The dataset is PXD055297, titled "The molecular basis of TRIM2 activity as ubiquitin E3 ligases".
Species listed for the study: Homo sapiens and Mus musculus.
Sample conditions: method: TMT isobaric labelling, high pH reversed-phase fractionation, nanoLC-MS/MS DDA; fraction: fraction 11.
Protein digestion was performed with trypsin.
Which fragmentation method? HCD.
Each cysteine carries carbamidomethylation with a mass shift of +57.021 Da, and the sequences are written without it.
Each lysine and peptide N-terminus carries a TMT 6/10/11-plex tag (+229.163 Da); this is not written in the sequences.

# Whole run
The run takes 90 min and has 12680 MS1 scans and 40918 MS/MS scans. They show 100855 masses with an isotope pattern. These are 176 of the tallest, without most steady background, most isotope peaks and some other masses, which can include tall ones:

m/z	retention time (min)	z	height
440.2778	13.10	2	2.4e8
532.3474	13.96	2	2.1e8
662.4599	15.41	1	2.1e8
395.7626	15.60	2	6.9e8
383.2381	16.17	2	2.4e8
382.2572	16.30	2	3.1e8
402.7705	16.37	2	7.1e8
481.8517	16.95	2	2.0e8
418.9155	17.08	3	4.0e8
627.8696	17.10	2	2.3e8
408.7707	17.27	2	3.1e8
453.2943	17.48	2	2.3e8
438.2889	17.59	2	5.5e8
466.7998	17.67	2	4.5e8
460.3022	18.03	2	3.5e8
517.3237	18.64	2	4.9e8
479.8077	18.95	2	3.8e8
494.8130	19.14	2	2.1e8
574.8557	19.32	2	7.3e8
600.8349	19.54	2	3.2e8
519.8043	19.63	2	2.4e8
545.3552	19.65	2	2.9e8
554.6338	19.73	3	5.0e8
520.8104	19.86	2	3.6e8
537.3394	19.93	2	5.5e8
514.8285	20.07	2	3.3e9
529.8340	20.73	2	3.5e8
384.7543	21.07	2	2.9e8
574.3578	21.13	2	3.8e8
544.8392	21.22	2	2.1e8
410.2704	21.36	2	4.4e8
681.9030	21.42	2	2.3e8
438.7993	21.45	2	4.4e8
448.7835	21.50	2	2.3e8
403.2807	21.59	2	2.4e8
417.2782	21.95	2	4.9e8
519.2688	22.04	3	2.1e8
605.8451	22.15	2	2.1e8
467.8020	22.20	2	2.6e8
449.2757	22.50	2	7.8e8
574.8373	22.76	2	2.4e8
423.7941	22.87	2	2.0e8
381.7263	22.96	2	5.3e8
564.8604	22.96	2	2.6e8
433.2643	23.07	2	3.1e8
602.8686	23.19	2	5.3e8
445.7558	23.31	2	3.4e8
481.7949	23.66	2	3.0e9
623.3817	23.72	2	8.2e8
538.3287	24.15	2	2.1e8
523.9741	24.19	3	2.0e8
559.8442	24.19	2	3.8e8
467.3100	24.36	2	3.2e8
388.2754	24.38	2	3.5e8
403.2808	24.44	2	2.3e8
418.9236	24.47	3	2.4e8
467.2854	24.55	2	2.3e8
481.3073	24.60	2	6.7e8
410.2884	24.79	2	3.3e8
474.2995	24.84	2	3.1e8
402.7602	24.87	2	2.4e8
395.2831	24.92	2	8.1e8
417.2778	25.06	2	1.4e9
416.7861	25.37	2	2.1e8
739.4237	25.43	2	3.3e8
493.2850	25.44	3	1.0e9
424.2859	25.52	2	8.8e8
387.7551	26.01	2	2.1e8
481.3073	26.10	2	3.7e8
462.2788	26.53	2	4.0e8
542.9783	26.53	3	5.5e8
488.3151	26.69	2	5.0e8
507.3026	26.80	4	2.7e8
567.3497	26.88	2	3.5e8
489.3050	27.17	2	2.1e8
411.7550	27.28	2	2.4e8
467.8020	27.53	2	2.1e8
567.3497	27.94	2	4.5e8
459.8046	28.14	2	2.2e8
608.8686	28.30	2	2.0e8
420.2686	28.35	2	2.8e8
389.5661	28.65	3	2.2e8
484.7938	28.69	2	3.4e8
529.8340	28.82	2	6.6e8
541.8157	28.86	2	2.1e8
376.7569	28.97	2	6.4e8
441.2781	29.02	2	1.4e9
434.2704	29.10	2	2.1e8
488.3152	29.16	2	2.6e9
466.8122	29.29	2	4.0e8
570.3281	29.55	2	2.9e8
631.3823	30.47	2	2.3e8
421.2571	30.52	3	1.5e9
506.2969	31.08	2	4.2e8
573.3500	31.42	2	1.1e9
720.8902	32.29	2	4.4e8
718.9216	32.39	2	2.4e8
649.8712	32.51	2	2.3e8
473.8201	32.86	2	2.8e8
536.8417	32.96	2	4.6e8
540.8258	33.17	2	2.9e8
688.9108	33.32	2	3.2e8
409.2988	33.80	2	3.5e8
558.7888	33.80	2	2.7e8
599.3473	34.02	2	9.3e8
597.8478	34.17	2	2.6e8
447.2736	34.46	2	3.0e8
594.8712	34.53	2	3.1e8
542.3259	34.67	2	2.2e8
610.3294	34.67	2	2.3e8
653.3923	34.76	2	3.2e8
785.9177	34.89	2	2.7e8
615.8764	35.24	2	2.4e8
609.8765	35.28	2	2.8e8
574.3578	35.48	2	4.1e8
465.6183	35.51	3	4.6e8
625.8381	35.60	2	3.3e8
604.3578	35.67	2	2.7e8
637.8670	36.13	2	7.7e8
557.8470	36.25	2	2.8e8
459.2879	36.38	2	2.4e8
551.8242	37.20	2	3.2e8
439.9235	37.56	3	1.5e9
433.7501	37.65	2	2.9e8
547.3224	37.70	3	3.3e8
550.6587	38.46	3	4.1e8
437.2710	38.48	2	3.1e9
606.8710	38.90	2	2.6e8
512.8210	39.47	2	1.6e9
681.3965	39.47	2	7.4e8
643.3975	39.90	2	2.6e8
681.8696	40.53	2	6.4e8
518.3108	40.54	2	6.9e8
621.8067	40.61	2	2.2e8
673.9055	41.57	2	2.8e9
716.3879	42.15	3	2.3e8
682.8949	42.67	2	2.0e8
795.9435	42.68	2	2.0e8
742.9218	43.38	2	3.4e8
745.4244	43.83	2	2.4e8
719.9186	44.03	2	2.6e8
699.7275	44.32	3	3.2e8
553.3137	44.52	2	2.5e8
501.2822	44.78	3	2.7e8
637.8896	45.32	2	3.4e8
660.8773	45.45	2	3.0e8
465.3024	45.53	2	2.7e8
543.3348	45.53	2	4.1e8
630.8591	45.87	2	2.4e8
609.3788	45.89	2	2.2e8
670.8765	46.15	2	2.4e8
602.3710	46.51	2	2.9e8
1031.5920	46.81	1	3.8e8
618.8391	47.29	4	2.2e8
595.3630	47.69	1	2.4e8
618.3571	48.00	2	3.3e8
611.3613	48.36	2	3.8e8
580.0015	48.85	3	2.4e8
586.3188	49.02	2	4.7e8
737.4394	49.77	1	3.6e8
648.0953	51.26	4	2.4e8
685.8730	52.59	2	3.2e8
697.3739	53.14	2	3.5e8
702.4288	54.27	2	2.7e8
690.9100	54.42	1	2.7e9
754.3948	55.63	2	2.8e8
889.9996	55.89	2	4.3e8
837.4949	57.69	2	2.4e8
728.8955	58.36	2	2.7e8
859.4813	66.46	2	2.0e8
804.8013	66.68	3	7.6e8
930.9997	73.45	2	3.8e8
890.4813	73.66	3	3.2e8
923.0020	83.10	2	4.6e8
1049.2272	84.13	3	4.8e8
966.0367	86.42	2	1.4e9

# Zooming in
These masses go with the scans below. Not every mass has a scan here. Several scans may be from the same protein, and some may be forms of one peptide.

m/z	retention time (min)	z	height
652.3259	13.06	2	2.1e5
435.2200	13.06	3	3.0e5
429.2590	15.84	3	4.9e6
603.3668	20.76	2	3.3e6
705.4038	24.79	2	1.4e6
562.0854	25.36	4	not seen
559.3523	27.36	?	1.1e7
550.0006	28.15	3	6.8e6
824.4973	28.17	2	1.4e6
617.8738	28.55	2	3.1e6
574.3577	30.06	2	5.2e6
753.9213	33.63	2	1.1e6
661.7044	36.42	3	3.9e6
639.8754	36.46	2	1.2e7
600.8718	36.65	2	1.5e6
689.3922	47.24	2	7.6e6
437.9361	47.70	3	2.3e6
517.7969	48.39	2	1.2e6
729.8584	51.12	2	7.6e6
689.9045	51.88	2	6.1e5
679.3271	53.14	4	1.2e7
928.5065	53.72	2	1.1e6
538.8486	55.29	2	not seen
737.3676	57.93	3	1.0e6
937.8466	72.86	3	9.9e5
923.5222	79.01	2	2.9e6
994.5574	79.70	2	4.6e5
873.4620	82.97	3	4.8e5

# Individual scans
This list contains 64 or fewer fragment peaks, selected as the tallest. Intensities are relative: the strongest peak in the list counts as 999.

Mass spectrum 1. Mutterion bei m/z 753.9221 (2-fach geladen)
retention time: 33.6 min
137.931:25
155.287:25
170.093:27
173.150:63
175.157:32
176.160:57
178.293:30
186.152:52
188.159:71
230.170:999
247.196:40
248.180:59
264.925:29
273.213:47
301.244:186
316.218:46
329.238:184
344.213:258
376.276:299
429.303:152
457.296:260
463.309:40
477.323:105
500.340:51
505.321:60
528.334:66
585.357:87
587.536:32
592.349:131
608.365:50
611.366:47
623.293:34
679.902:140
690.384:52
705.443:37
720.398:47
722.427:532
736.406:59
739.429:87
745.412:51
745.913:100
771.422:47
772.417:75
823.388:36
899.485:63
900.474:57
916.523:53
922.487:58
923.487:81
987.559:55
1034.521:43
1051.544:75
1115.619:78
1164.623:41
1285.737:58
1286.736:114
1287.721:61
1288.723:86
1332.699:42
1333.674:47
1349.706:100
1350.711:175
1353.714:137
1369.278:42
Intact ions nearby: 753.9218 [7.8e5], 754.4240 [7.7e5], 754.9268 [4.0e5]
Annotation: y1 +K at 376.276, y2 +T at 477.323, y3 +M at 608.365, y6 +GEQ at 922.487, b1 +N at 344.213, b2 +I at 457.296, b3 +Q at 585.357, b5 +GE at 771.422, b6 +Q at 899.485, a1 at 316.218, a2 at 429.303, parent-NH3 2+ at 745.412, cleaved tag at 230.170
Interpretation: NIQGEQMTK
Match confidence: 99%

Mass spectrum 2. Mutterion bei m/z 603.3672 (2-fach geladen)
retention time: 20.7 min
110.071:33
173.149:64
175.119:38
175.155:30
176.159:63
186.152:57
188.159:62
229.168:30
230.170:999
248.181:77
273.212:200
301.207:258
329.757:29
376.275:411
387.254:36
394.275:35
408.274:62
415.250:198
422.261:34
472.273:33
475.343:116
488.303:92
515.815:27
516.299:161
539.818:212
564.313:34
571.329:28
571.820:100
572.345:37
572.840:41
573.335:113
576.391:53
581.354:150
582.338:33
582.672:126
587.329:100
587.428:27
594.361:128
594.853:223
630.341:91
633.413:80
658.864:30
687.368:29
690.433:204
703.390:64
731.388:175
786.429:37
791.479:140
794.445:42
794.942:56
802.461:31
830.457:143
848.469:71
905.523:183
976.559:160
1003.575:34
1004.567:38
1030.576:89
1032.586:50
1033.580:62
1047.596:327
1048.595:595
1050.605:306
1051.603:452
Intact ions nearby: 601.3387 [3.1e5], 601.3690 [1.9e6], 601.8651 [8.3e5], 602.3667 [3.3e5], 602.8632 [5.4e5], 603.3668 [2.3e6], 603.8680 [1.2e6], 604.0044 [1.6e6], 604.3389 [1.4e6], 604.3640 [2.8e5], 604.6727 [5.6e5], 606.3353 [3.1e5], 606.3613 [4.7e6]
Annotation: y1 +K at 376.275, y2 +V at 475.343, y4 +AS at 633.413, y5 +G at 690.433, y6 +T at 791.479, y7 +N at 905.523, b1 +A at 301.207, b2 +N at 415.250, b3 +T at 516.299, b6 +GAS at 731.388, b7 +V at 830.457, a1 at 273.212, a2 at 387.254, a3 at 488.303, a6 at 703.390, a7 at 802.461, parent-H2O 2+ at 594.361, parent-NH3 2+ at 594.853, cleaved tag at 230.170
Interpretation: ANTGASVK
Match confidence: 99%

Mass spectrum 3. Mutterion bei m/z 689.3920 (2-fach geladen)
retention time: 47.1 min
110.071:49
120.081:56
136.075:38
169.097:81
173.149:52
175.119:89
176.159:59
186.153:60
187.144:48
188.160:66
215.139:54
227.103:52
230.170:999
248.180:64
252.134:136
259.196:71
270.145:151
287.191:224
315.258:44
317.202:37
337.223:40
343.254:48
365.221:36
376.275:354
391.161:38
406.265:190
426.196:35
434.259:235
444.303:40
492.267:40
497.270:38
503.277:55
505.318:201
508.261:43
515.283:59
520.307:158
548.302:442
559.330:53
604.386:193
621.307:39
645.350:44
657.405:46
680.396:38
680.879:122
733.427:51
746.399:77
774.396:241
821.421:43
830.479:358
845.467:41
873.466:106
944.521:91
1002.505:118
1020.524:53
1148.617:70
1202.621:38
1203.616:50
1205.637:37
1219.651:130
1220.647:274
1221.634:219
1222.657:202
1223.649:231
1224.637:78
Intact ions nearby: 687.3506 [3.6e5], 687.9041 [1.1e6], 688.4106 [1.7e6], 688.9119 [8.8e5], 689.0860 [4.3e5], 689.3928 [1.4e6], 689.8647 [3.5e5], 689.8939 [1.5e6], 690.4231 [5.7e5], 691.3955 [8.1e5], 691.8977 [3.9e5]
Annotation: y1 +K at 376.275, y2 +E at 505.318, y3 +V at 604.386, y4 +E at 733.427, y5 +P at 830.479, y6 +N at 944.521, b1 +G at 287.191, b2 +F at 434.259, b3 +N at 548.302, b4 +P at 645.350, b5 +E at 774.396, b6 +V at 873.466, b7 +E at 1002.505, a1 at 259.196, a2 at 406.265, a3 at 520.307, a5 at 746.399, a6 at 845.467, parent-NH3 2+ at 680.879, internal PE at 227.103, immonium F at 120.081, cleaved tag at 230.170
Interpretation: GFNPEVEK
Match confidence: 99%

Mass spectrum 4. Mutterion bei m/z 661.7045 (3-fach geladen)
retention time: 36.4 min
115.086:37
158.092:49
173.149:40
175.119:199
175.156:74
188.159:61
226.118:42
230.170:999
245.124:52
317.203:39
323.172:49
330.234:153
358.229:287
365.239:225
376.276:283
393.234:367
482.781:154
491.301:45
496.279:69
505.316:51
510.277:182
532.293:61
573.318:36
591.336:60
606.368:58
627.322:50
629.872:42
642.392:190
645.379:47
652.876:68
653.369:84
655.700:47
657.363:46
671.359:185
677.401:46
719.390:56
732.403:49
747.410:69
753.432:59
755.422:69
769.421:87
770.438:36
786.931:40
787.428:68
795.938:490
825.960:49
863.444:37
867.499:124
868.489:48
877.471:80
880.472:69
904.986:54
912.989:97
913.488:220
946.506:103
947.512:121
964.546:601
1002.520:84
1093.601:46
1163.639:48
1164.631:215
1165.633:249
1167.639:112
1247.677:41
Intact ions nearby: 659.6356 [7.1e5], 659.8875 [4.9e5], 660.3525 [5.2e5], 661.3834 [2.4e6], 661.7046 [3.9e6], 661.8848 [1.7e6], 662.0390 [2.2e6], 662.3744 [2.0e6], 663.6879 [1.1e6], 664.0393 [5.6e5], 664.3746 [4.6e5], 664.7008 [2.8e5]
Annotation: y1 +R at 175.119, y6 at 642.392, y8 +PQ at 867.499, y9 +P at 964.546, y9 2+ at 482.781, y14 2+ at 747.410, y15 2+ +P at 795.938, b1 +Y at 393.234, b3 +PT at 591.336, b4 +Q at 719.390, b6 +SG at 863.444, b7 2+ +R at 510.277, b10 2+ +PPQ at 671.359, b12 2+ +PV at 769.421, b13 2+ +L at 825.960, b15 2+ +AS at 904.986, y1-NH3 at 158.092, y2-NH3 at 245.124, y7-NH3 at 753.432, y12-NH3 at 1247.677, y15-H2O 2+ at 786.931, y15-NH3 2+ at 787.428, b3-H2O at 573.318, b7-NH3 at 1002.520, a1 at 365.239, parent-H2O 3+ at 655.700, internal PQ at 226.118, internal PPQ at 323.172, internal PTQSGR at 627.322, cleaved tag at 230.170
Interpretation: YPTQSGRPPQPVLASR
Match confidence: 99%
Further peaks fit a co-eluting peptide: SSGALSVDK, charge 2, m/z 661.39; its peaks: y1 at 376.276, y2 at 491.301, b4 at 532.293, b5 at 645.379, y4 at 677.401, b6 at 732.403, b8 at 946.506

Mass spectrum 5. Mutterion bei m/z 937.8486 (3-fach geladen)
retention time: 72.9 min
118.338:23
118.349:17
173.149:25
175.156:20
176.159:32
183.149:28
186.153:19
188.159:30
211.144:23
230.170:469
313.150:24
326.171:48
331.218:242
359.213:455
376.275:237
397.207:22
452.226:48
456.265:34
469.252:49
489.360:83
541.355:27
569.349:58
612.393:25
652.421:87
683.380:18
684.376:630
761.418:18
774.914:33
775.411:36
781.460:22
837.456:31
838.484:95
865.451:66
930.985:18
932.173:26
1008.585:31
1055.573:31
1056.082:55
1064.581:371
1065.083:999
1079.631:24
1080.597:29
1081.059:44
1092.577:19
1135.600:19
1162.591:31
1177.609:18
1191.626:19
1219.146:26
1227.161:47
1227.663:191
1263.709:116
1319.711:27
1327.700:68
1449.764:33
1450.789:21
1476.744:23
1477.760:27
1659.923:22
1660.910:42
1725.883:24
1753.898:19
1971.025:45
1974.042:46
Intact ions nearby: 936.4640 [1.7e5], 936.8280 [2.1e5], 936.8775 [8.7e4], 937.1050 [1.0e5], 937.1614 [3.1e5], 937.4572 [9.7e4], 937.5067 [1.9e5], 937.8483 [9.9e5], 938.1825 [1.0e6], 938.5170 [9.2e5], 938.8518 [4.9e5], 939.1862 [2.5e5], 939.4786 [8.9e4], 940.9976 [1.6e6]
Annotation: y1 +K at 376.275, y2 +L at 489.360, y3 +Y at 652.421, y4 +E at 781.460, y5 +G at 838.484, y7 +GL at 1008.585, y8 +A at 1079.631, y10 +PS at 1263.709, y12 +GE at 1449.764, y14 +PL at 1659.923, y18 2+ at 1064.581, y21 2+ +PLD at 1227.161, b1 +E at 359.213, b2 +P at 456.265, b3 +L at 569.349, b4 +D at 684.376, b12 2+ at 774.914, b16 2+ at 930.985, b17 +L at 1974.042, y18-H2O 2+ at 1055.573, b8-NH3 at 1135.600, a1 at 331.218, a3 at 541.355, parent-NH3 3+ at 932.173, internal PL-CO at 183.149, internal PL at 211.144, internal PSQ at 313.150, internal PLD at 326.171, internal PLGE at 397.207, internal PSQR at 469.252, cleaved tag at 230.170, b12 2+ M+1 at 775.411, y18-H2O 2+ M+1 at 1056.082
Interpretation: EPLDPSQRPLGEPSAGLGEYLK
Match confidence: 90%

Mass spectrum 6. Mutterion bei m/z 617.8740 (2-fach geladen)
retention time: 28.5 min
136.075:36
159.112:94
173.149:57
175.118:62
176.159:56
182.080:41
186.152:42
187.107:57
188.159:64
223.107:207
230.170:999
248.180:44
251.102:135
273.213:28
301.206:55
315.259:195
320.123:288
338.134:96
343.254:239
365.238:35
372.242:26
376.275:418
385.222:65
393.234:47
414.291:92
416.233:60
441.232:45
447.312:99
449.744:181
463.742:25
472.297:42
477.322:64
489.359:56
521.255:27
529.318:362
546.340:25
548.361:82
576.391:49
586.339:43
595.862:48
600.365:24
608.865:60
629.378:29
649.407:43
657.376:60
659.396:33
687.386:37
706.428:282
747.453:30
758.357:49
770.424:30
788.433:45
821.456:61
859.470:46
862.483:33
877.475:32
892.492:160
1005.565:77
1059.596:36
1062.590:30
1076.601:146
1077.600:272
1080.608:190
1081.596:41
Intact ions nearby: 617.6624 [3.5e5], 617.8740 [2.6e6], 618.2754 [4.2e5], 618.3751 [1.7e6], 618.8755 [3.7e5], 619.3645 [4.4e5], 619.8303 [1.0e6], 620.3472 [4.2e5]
Annotation: y1 +K at 376.275, y2 +A at 447.312, y3 +T at 548.361, y4 +T at 649.407, y5 +G at 706.428, y6 +D at 821.456, y7 +A at 892.492, b1 +I at 343.254, b2 +A at 414.291, b3 +D at 529.318, b4 +G at 586.339, b5 +T at 687.386, b6 +T at 788.433, b7 +A at 859.470, b6-H2O at 770.424, a1 at 315.259, a5 at 659.396, parent-H2O 2+ at 608.865, cleaved tag at 230.170
Interpretation: IADGTTAK
Match confidence: 99%

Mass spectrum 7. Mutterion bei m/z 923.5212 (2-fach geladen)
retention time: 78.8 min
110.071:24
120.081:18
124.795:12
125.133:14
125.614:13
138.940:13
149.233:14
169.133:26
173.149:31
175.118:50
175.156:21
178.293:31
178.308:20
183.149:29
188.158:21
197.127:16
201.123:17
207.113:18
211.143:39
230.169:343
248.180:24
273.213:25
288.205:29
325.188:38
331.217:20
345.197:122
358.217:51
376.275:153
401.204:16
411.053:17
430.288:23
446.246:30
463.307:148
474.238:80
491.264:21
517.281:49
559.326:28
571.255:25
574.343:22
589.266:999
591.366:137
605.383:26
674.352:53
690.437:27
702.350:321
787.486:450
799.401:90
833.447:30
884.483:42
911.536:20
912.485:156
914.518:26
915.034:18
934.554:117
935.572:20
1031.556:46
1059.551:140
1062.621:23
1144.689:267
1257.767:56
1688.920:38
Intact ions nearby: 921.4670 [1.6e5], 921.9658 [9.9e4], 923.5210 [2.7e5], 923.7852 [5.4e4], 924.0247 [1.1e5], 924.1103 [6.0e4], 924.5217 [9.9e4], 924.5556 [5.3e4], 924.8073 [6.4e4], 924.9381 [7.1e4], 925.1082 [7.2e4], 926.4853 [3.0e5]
Annotation: y1 +K at 376.275, y2 +S at 463.307, y3 +Q at 591.366, y4 +V at 690.437, y5 +P at 787.486, y6 +F at 934.554, y8 +PL at 1144.689, y9 +I at 1257.767, b1 +D at 345.197, b2 +E at 474.238, b3 +D at 589.266, b4 +I at 702.350, b5 +P at 799.401, b6 +L at 912.485, b7 +F at 1059.551, y3-NH3 at 574.343, b3-H2O at 571.255, a2 at 446.246, a4 at 674.352, a7 at 1031.556, parent-H2O 2+ at 914.518, internal PV-CO at 169.133, internal IP-CO at 183.149, internal PV at 197.127, internal IP at 211.143, internal PVQ at 325.188, immonium F at 120.081, cleaved tag at 230.169
Interpretation: DEDIPLFPVQSK
Match confidence: 99%

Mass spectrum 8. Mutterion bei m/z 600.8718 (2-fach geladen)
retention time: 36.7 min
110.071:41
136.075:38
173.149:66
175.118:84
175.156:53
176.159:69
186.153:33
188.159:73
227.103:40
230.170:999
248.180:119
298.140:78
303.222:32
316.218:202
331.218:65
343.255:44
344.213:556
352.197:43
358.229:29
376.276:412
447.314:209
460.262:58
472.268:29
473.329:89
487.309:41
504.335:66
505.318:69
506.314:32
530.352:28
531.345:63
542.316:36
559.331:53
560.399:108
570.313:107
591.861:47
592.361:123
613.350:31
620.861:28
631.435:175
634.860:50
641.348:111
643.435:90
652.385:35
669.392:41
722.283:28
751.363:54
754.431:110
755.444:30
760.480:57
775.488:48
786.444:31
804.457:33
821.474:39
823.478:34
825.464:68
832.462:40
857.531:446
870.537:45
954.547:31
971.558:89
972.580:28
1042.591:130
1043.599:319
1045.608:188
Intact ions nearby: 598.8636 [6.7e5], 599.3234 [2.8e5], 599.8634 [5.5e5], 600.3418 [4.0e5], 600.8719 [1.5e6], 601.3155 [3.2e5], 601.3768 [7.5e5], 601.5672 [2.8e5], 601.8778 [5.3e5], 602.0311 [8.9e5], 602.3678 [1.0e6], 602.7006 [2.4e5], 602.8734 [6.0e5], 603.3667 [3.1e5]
Annotation: y1 +K at 376.276, y2 +A at 447.314, y3 +L at 560.399, y4 +A at 631.435, y4 2+ at 316.218, y5 +E at 760.480, y6 +P at 857.531, b1 +N at 344.213, b3 +PE at 570.313, b4 +A at 641.348, b5 +L at 754.431, b6 +A at 825.464, a3 at 542.316, a4 at 613.350, parent-NH3 2+ at 592.361, internal PE at 227.103, internal PEA at 298.140, cleaved tag at 230.170
Interpretation: NPEALAK
Match confidence: 99%

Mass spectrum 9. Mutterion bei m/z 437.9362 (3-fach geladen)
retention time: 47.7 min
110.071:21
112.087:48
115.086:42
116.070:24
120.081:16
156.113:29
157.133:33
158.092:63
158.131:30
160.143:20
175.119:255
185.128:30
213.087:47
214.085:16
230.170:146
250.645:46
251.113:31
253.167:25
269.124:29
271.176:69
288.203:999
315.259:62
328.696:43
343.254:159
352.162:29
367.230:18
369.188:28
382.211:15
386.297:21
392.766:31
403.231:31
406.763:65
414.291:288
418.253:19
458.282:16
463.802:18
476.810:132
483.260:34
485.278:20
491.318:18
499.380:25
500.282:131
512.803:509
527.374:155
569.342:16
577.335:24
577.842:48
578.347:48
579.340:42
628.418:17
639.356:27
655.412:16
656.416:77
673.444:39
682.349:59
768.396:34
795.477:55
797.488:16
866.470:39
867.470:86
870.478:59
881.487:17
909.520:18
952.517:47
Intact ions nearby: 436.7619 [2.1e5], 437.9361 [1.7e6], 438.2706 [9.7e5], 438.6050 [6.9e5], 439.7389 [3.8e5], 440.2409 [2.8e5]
Annotation: y1 +R at 175.119, y2 +L at 288.203, y3 +D at 403.231, y4 +P at 500.282, y4 2+ at 250.645, y5 2+ +R at 328.696, y8 2+ +ALE at 485.278, b1 +I at 343.254, b2 +A at 414.291, b3 +L at 527.374, b4 +E at 656.416, b5 2+ +R at 406.763, b7 2+ +PD at 512.803, b8 2+ +L at 569.342, y1-NH3 at 158.092, y2-NH3 at 271.176, y4-NH3 at 483.260, y5-NH3 at 639.356, y6-NH3 at 768.396, y7-NH3 at 881.487, y8-NH3 at 952.517, a1 at 315.259, a2 at 386.297, a3 at 499.380, internal AL-CO at 157.133, internal AL at 185.128, internal PD at 213.087, internal RPD at 369.188, immonium R-NH3 at 112.087, cleaved tag at 230.170
Interpretation: IALERPDLR
Match confidence: 99%

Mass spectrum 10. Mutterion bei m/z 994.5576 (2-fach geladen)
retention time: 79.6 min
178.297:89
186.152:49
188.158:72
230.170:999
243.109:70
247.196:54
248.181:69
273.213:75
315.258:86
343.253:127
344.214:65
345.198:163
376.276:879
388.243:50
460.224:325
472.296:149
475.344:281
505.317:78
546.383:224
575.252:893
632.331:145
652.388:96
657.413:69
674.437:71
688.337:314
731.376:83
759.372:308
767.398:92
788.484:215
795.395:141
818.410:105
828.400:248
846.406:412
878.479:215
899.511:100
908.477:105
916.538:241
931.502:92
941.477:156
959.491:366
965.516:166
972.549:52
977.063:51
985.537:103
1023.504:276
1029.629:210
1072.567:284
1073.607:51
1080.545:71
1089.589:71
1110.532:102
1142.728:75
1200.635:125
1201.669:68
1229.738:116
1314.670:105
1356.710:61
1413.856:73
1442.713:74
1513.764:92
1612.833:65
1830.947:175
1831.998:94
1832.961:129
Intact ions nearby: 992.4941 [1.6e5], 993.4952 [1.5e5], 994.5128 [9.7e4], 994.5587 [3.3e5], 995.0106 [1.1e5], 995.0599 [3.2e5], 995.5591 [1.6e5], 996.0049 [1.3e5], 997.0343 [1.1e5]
Annotation: y1 +K at 376.276, y2 +V at 475.344, y3 +A at 546.383, y4 +Q at 674.437, y5 +N at 788.484, y6 +Q at 916.538, y7 +L at 1029.629, y8 +L at 1142.728, y9 +S at 1229.738, y11 +LA at 1413.856, b1 +D at 345.198, b2 +D at 460.224, b3 +D at 575.252, b4 +L at 688.337, b5 +A at 759.372, b6 +S at 846.406, b7 +L at 959.491, b8 +L at 1072.567, b9 +Q at 1200.635, b10 +N at 1314.670, b11 +Q at 1442.713, b12 +A at 1513.764, b13 +V at 1612.833, y4-NH3 at 657.413, y6-NH3 at 899.511, b6-H2O at 828.400, b7-H2O at 941.477, a5 at 731.376, a6 at 818.410, parent-H2O 2+ at 985.537, internal QN at 243.109, cleaved tag at 230.170
Interpretation: DDDLASLLQNQAVK
Match confidence: 99%
Further peaks fit a co-eluting peptide: LECYLDSPEFEK, charge 2, m/z 994.51; its peaks: b2 at 472.296, y2 at 505.317, b3 at 632.331, y3 at 652.388, b4 at 795.395, y5 at 878.479, b5 at 908.477, y6 at 965.516, b6 at 1023.504, y7 at 1080.545, b7 at 1110.532

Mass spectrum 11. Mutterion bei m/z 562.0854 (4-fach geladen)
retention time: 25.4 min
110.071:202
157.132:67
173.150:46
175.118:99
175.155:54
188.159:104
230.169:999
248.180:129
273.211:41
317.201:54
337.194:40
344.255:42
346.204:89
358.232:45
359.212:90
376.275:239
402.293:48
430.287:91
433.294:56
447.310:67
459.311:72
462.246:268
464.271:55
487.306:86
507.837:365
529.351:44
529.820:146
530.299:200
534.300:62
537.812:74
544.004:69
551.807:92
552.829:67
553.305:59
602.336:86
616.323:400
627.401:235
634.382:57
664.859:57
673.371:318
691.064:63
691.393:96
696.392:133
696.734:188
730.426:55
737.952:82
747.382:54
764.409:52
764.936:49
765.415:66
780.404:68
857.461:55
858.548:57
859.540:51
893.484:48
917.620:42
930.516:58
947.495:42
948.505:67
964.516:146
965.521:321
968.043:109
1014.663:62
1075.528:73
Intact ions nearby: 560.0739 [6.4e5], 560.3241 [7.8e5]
Annotation: y1 +K at 376.275, y4 +PSK at 917.620, y4 2+ at 459.311, y5 +P at 1014.663, y5 2+ at 507.837, y8 3+ +KEE at 544.004, b1 +E at 359.212, b4 +AAD at 616.323, b6 2+ +KE at 551.807, b8 2+ +EP at 664.859, cleaved tag at 230.169
Interpretation: EAADKEEPPSKK
Match confidence: 98%

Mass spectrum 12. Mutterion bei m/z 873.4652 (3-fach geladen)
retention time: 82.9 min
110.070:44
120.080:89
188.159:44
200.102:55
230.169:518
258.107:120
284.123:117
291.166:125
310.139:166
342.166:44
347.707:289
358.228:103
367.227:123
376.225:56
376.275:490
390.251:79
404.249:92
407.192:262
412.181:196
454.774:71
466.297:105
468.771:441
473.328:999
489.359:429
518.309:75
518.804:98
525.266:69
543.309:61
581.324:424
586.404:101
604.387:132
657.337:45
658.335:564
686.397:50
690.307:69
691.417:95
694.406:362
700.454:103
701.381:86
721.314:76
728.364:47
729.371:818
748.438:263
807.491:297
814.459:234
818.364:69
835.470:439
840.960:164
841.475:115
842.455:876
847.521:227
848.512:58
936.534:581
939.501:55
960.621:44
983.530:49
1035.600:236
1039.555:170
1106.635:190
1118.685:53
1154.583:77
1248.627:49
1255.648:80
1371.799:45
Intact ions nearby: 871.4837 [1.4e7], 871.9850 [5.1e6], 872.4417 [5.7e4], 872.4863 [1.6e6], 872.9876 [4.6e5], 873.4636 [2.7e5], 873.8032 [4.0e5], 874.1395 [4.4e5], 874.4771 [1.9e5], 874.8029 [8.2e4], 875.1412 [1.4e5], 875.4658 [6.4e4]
Annotation: y1 +K at 376.275, y2 +L at 489.359, y3 +D at 604.387, y4 +S at 691.417, y5 +G at 748.438, y6 +S at 835.470, y8 +GF at 1039.555, y9 +D at 1154.583, b1 +H at 367.227, b2 +V at 466.297, b3 +D at 581.324, b3 2+ at 291.166, b4 +L at 694.406, b4 2+ at 347.707, b5 +L at 807.491, b5 2+ at 404.249, b6 +E at 936.534, b6 2+ at 468.771, b7 +V at 1035.600, b7 2+ at 518.309, b8 +A at 1106.635, internal AQ at 200.102, internal QE at 258.107, immonium H at 110.070, immonium F at 120.080, cleaved tag at 230.169
Interpretation: HVDLLEVAQETDGFSGSDLK
Match confidence: 99%

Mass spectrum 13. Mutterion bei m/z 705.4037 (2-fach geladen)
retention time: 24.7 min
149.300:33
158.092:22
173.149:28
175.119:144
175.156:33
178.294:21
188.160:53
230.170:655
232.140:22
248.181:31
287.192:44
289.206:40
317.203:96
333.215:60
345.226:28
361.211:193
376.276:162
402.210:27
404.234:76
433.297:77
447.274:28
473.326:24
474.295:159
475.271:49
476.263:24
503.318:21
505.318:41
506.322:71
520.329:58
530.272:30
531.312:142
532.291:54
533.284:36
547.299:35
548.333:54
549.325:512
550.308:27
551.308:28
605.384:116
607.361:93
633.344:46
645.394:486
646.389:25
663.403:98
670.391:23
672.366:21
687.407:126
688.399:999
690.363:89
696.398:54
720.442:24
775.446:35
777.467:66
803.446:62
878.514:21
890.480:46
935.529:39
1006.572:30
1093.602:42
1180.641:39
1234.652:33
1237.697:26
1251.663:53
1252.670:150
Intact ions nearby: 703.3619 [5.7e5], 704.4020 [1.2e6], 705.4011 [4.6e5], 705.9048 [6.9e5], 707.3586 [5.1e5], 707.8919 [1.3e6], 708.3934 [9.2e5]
Annotation: y1 +K at 376.276, y2 +G at 433.297, y3 +S at 520.329, y4 +S at 607.361, y5 +L at 720.442, y6 +G at 777.467, y7 +T at 878.514, y8 +G at 935.529, y9 +A at 1006.572, y10 +S at 1093.602, y10 2+ at 547.299, b1 +S at 317.203, b2 +S at 404.234, b3 +A at 475.271, b4 +G at 532.291, b5 +T at 633.344, b6 +G at 690.363, b7 +L at 803.446, b8 +S at 890.480, a1 at 289.206, a3 at 447.274, a7 at 775.446, parent-H2O 2+ at 696.398, cleaved tag at 230.170
Interpretation: SSAGTGLSSGK
Match confidence: 99%

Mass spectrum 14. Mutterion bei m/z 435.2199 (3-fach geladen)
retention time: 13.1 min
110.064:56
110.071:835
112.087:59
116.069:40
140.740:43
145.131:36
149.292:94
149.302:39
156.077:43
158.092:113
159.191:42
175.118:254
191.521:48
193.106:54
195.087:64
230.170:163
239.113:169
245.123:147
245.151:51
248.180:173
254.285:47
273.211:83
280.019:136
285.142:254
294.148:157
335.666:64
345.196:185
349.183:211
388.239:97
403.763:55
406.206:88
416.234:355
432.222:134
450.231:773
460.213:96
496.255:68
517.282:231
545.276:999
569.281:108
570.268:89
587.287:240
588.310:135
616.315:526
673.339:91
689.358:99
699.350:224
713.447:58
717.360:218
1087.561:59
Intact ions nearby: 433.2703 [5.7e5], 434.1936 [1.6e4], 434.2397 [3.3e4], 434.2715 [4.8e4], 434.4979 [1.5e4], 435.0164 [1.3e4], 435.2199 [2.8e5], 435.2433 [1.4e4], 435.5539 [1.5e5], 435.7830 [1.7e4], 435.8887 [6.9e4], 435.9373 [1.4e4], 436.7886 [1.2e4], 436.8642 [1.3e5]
Annotation: y1 +R at 175.118, y3 +SS at 349.183, y4 +T at 450.231, y5 +H at 587.287, y5 2+ at 294.148, b1 +D at 345.196, b2 +A at 416.234, b3 +E at 545.276, b4 +A at 616.315, b5 +T at 717.360, y1-NH3 at 158.092, y2-NH3 at 245.123, y4-H2O at 432.222, y5-H2O at 569.281, y5-NH3 at 570.268, y5-H2O 2+ at 285.142, y6-H2O 2+ at 335.666, b5-H2O at 699.350, a2 at 388.239, a3 at 517.282, internal TH at 239.113, immonium H at 110.071, immonium R-NH3 at 112.087, cleaved tag at 230.170
Interpretation: DAEATHTSSR
Match confidence: 99%

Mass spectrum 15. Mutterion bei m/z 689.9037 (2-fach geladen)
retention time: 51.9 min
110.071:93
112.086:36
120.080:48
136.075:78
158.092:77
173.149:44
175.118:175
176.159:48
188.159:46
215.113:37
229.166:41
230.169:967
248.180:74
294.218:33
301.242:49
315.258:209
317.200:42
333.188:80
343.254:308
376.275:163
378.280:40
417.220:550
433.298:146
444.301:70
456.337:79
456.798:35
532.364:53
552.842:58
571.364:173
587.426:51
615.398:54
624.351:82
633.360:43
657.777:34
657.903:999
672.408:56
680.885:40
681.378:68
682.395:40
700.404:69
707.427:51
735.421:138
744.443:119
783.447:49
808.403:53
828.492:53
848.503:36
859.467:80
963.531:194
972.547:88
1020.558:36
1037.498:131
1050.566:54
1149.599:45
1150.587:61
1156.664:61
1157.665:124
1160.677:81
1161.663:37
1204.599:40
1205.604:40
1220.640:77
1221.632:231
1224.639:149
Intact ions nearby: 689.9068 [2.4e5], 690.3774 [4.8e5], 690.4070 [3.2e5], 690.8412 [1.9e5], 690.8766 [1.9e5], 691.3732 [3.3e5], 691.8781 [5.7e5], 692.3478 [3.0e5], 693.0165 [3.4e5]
Annotation: y1 +K at 376.275, y2 +G at 433.298, y3 +V at 532.364, b1 +L at 343.254, b2 +I at 456.337, b3 +D at 571.364, b4 +E at 700.404, y4-CH4SO at 615.398, y5-CH4SO at 744.443, y6-CH4SO at 859.467, y7-CH4SO at 972.547, b4-H2O at 682.395, b5-CH4SO at 783.447, a1 at 315.258, a4 at 672.408, parent-CH4SO 2+ at 657.903, cleaved tag at 230.169
Interpretation: LIDEM[+15.9949]VGK
Match confidence: 99%

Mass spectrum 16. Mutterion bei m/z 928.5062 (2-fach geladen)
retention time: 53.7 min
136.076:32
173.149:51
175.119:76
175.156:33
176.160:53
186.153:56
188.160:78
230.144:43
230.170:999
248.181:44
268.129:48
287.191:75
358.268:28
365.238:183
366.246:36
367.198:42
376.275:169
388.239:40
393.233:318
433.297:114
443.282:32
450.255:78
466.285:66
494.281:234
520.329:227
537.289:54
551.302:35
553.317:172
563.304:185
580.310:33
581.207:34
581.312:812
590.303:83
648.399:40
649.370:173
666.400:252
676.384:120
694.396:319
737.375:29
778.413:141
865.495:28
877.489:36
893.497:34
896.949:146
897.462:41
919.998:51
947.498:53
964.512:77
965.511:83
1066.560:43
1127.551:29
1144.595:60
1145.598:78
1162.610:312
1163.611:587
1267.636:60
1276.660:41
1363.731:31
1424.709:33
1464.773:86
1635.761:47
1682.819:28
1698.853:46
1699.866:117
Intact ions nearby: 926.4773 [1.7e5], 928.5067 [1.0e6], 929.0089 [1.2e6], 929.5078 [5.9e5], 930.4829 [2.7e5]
Annotation: y1 +K at 376.275, y2 +G at 433.297, y3 +S at 520.329, y4 +E at 649.370, y5 +E at 778.413, y6 +V at 877.489, y7 +S at 964.512, y9 +PT at 1162.610, b1 +Y at 393.233, b2 +T at 494.281, b3 +S at 581.312, b4 +I at 694.396, y1-H2O at 358.268, y9-H2O at 1144.595, b3-H2O at 563.304, b4-H2O at 676.384, a1 at 365.238, a2 at 466.285, a3 at 553.317, a4 at 666.400, parent-NH3 2+ at 919.998, immonium Y at 136.076, cleaved tag at 230.170, y7 M+1 at 965.511, y9-H2O M+1 at 1145.598
Interpretation: YTSIPTSVEESGK
Match confidence: 99%

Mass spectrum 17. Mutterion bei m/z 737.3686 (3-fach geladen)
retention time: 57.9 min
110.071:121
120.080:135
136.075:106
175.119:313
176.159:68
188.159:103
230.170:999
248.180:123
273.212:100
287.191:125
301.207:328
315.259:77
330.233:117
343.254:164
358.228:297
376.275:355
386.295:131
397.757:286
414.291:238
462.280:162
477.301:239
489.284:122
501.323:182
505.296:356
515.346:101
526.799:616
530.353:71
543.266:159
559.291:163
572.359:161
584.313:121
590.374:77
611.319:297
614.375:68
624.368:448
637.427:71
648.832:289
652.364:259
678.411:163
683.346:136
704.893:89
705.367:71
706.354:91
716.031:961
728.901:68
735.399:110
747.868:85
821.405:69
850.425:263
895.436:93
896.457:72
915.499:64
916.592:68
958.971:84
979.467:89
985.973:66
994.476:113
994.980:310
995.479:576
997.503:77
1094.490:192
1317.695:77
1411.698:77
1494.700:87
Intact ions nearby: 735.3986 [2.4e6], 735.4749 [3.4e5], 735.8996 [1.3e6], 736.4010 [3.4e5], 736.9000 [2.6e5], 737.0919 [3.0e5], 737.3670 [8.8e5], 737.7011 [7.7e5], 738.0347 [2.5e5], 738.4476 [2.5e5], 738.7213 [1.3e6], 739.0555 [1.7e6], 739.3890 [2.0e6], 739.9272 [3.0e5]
Annotation: y1 +R at 175.119, y4 2+ +VYK at 397.757, y5 2+ +E at 462.280, y6 2+ +E at 526.799, y7 2+ +D at 584.313, y8 2+ +E at 648.832, y9 +D at 1411.698, b1 +G at 287.191, b2 +A at 358.228, b3 +F at 505.296, b4 +F at 652.364, y2-NH3 at 515.346, y3-NH3 at 678.411, b5-CH4SO at 735.399, b6-CH4SO at 850.425, b7-CH4SO at 979.467, b8-CH4SO at 1094.490, a2 at 330.233, a3 at 477.301, a4 at 624.368, parent-CH4SO 3+ at 716.031, immonium F at 120.080, immonium Y at 136.075, cleaved tag at 230.170
Interpretation: GAFFM[+15.9949]DEDEEVYKR
Match confidence: 99%

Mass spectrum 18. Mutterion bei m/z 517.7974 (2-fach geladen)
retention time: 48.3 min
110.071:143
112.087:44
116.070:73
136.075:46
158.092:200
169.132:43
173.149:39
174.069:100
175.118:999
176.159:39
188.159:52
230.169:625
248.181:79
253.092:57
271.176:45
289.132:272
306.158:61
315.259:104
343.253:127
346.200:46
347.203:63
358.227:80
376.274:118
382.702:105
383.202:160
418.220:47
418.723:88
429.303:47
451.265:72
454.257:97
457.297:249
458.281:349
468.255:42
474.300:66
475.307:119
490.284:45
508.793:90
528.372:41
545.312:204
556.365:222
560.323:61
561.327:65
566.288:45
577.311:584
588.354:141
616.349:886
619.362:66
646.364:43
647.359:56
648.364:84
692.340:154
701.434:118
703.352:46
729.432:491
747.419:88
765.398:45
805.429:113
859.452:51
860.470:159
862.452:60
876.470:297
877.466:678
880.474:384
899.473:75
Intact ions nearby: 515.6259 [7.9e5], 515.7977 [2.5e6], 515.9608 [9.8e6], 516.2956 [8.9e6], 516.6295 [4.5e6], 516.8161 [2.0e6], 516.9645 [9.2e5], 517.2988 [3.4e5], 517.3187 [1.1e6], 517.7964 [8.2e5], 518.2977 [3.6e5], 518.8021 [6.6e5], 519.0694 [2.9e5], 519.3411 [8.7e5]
Annotation: y1 +R at 175.118, y2 +M at 306.158, y4 +AI at 490.284, y5 +S at 577.311, y6 +D at 692.340, b1 +L at 343.253, b2 +D at 458.281, b3 +S at 545.312, b4 +A at 616.349, b5 +I at 729.432, b6 +M at 860.470, y1-NH3 at 158.092, y2-NH3 at 289.132, a1 at 315.259, a4 at 588.354, a5 at 701.434, parent-H2O 2+ at 508.793, immonium R-NH3 at 112.087, cleaved tag at 230.169
Interpretation: LDSAIMR
Match confidence: 99%

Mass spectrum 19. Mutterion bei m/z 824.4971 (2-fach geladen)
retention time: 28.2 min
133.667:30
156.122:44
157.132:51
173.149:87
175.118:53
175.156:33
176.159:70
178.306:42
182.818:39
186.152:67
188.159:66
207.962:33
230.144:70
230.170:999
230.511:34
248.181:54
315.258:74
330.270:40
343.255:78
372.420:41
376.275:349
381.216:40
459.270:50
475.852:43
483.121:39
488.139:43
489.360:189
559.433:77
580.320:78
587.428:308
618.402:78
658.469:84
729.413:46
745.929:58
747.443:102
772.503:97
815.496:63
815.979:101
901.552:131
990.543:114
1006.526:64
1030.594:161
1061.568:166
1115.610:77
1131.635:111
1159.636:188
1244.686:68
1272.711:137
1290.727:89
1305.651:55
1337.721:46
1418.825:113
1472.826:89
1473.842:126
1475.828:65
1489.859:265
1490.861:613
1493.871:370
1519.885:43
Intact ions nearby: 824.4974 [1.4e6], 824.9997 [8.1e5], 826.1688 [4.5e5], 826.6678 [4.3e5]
Annotation: y1 +K at 376.275, y2 +L at 489.360, y3 +E at 618.402, y4 +E at 747.443, y6 +NE at 990.543, y7 +A at 1061.568, b1 +K at 587.428, b2 +A at 658.469, b3 +N at 772.503, b4 +E at 901.552, b5 +E at 1030.594, b6 +E at 1159.636, b6 2+ at 580.320, b7 +L at 1272.711, a1 at 559.433, a6 at 1131.635, parent-H2O 2+ at 815.496, parent-NH3 2+ at 815.979, cleaved tag at 230.170
Interpretation: KANEEELK
Match confidence: 99%

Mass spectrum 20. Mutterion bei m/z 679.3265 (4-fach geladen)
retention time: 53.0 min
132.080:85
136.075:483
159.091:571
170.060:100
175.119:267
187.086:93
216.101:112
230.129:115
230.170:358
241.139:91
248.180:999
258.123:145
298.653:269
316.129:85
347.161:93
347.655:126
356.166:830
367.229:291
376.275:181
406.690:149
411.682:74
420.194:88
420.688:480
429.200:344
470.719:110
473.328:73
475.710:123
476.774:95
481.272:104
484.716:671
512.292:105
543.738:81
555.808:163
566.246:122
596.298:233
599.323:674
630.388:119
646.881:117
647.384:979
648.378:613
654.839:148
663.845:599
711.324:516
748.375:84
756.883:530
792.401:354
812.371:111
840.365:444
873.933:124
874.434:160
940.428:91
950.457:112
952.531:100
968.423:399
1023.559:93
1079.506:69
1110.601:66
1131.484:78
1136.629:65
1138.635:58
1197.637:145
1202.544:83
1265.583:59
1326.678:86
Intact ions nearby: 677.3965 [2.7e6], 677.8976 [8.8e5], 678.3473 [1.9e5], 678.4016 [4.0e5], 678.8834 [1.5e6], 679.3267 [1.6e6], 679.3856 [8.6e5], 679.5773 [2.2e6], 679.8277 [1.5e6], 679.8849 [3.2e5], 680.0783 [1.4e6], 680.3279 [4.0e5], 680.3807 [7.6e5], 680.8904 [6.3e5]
Annotation: no ion series assigned
Interpretation: no peptide assigned

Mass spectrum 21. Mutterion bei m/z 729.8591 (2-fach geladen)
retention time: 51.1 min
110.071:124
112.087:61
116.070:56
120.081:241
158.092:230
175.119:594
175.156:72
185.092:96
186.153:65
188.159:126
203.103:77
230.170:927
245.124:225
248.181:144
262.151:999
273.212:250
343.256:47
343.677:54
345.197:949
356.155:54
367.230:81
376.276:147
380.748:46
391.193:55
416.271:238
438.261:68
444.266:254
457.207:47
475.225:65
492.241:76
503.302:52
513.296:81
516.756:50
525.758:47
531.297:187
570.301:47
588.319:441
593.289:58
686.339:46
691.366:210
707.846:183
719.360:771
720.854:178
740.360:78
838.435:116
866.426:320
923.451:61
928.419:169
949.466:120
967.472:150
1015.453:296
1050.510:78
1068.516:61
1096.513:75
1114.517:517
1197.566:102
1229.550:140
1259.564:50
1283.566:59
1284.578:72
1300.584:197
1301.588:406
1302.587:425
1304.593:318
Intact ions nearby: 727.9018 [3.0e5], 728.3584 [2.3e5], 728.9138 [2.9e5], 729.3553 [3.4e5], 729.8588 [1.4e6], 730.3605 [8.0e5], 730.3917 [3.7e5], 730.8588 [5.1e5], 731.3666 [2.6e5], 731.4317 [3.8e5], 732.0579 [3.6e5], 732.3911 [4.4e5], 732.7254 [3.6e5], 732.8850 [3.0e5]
Annotation: y1 +R at 175.119, y2 +S at 262.151, y3 +E at 391.193, y4 +T at 492.241, y5 +T at 593.289, y6 +F at 740.360, y8 +GM at 928.419, y9 +S at 1015.453, y10 +V at 1114.517, b1 +D at 345.197, b2 +V at 444.266, b3 +S at 531.297, b4 +G at 588.319, b5 +M at 719.360, b6 +F at 866.426, b7 +T at 967.472, b8 +T at 1068.516, b9 +E at 1197.566, y1-NH3 at 158.092, y2-NH3 at 245.124, y10-H2O at 1096.513, b7-H2O at 949.466, b8-H2O at 1050.510, a2 at 416.271, a3 at 503.302, a5 at 691.366, a6 at 838.435, parent-H2O 2+ at 720.854, internal TT-H2O at 185.092, internal TT at 203.103, immonium R-NH3 at 112.087, immonium F at 120.081, cleaved tag at 230.170
Interpretation: DVSGMFTTESR
Match confidence: 99%

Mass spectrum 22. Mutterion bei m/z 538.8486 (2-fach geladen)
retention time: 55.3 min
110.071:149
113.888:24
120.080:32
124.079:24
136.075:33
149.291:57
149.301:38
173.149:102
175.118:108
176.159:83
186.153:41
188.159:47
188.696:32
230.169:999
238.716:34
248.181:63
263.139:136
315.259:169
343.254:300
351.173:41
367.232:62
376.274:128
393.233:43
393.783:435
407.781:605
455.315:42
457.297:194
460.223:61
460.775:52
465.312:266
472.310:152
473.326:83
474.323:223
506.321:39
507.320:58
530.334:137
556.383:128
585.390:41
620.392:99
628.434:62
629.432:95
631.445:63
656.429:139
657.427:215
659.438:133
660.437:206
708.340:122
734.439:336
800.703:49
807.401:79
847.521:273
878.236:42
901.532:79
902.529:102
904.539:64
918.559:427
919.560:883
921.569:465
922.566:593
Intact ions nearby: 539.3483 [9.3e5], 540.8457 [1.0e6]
Annotation: no ion series assigned
Interpretation: none found

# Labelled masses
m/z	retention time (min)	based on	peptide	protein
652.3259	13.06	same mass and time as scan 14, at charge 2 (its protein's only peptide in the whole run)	DAEATHTSSR	Palm3 (rests on one peptide)
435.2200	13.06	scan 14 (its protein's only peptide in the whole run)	DAEATHTSSR	Palm3 (rests on one peptide)
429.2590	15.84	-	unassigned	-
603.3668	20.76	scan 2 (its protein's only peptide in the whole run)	ANTGASVK	Cspg4b (rests on one peptide)
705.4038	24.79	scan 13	SSAGTGLSSGK	Cry1
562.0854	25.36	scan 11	EAADKEEPPSKK	Cpsf1
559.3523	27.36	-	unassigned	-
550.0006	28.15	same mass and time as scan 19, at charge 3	KANEEELK	Psmd6
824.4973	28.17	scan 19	KANEEELK	Psmd6
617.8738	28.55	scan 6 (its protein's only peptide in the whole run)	IADGTTAK	Armc8 (rests on one peptide)
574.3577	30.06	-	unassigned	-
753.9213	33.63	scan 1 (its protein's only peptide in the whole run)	NIQGEQMTK	Fchsd2 (rests on one peptide)
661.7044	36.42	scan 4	YPTQSGRPPQPVLASR	Ddx24
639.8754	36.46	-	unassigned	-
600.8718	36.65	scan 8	NPEALAK	Cry1 (or a close relative)
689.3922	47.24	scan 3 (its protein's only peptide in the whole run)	GFNPEVEK	Mphosph6 (rests on one peptide)
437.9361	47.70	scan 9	IALERPDLR	Psmd6
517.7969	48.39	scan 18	LDSAIMR	Atad1
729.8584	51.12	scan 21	DVSGMFTTESR	Cpsf1
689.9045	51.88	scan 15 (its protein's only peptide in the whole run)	LIDEM[+15.9949]VGK	Rp2 (rests on one peptide)
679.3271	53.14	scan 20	unassigned	-
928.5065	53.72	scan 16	YTSIPTSVEESGK	Fanci
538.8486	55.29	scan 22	unassigned	-
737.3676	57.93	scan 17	GAFFM[+15.9949]DEDEEVYKR	Mfap1a (or a close relative)
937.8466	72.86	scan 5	EPLDPSQRPLGEPSAGLGEYLK	-
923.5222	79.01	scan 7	DEDIPLFPVQSK	Ddx24
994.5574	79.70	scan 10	DDDLASLLQNQAVK	Fanci
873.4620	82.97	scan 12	HVDLLEVAQETDGFSGSDLK	Atad1

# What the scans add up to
- Scans 4 and 7: 2 peptides of ATP-dependent RNA helicase DDX24 (Ddx24, Q9ESV0). These scans cover residues 709-720 and 809-824 of its 857 residues.
- Scans 8 and 13: 2 peptides of Cryptochrome-1 (Cry1, P97784). These scans cover residues 323-329 and 575-585 of its 606 residues. 1 of the peptides could also come from a close relative.
- Scans 9 and 19: 2 peptides of 26S proteasome non-ATPase regulatory subunit 6 (Psmd6, Q99JI4). These scans cover residues 75-82 and 229-237 of its 389 residues.
- Scans 10 and 16: 2 peptides of Fanconi anemia group I protein homolog (Fanci, Q8K368). These scans cover residues 26-39 and 884-896 of its 1330 residues.
- Scans 11 and 21: 2 peptides of Cleavage and polyadenylation specificity factor subunit 1 (Cpsf1, Q9EPU4). These scans cover residues 410-421 and 701-711 of its 1441 residues.
- Scans 12 and 18: 2 peptides of Outer mitochondrial transmembrane helix translocase (Atad1, Q9D5T0). These scans cover residues 243-249 and 281-300 of its 361 residues.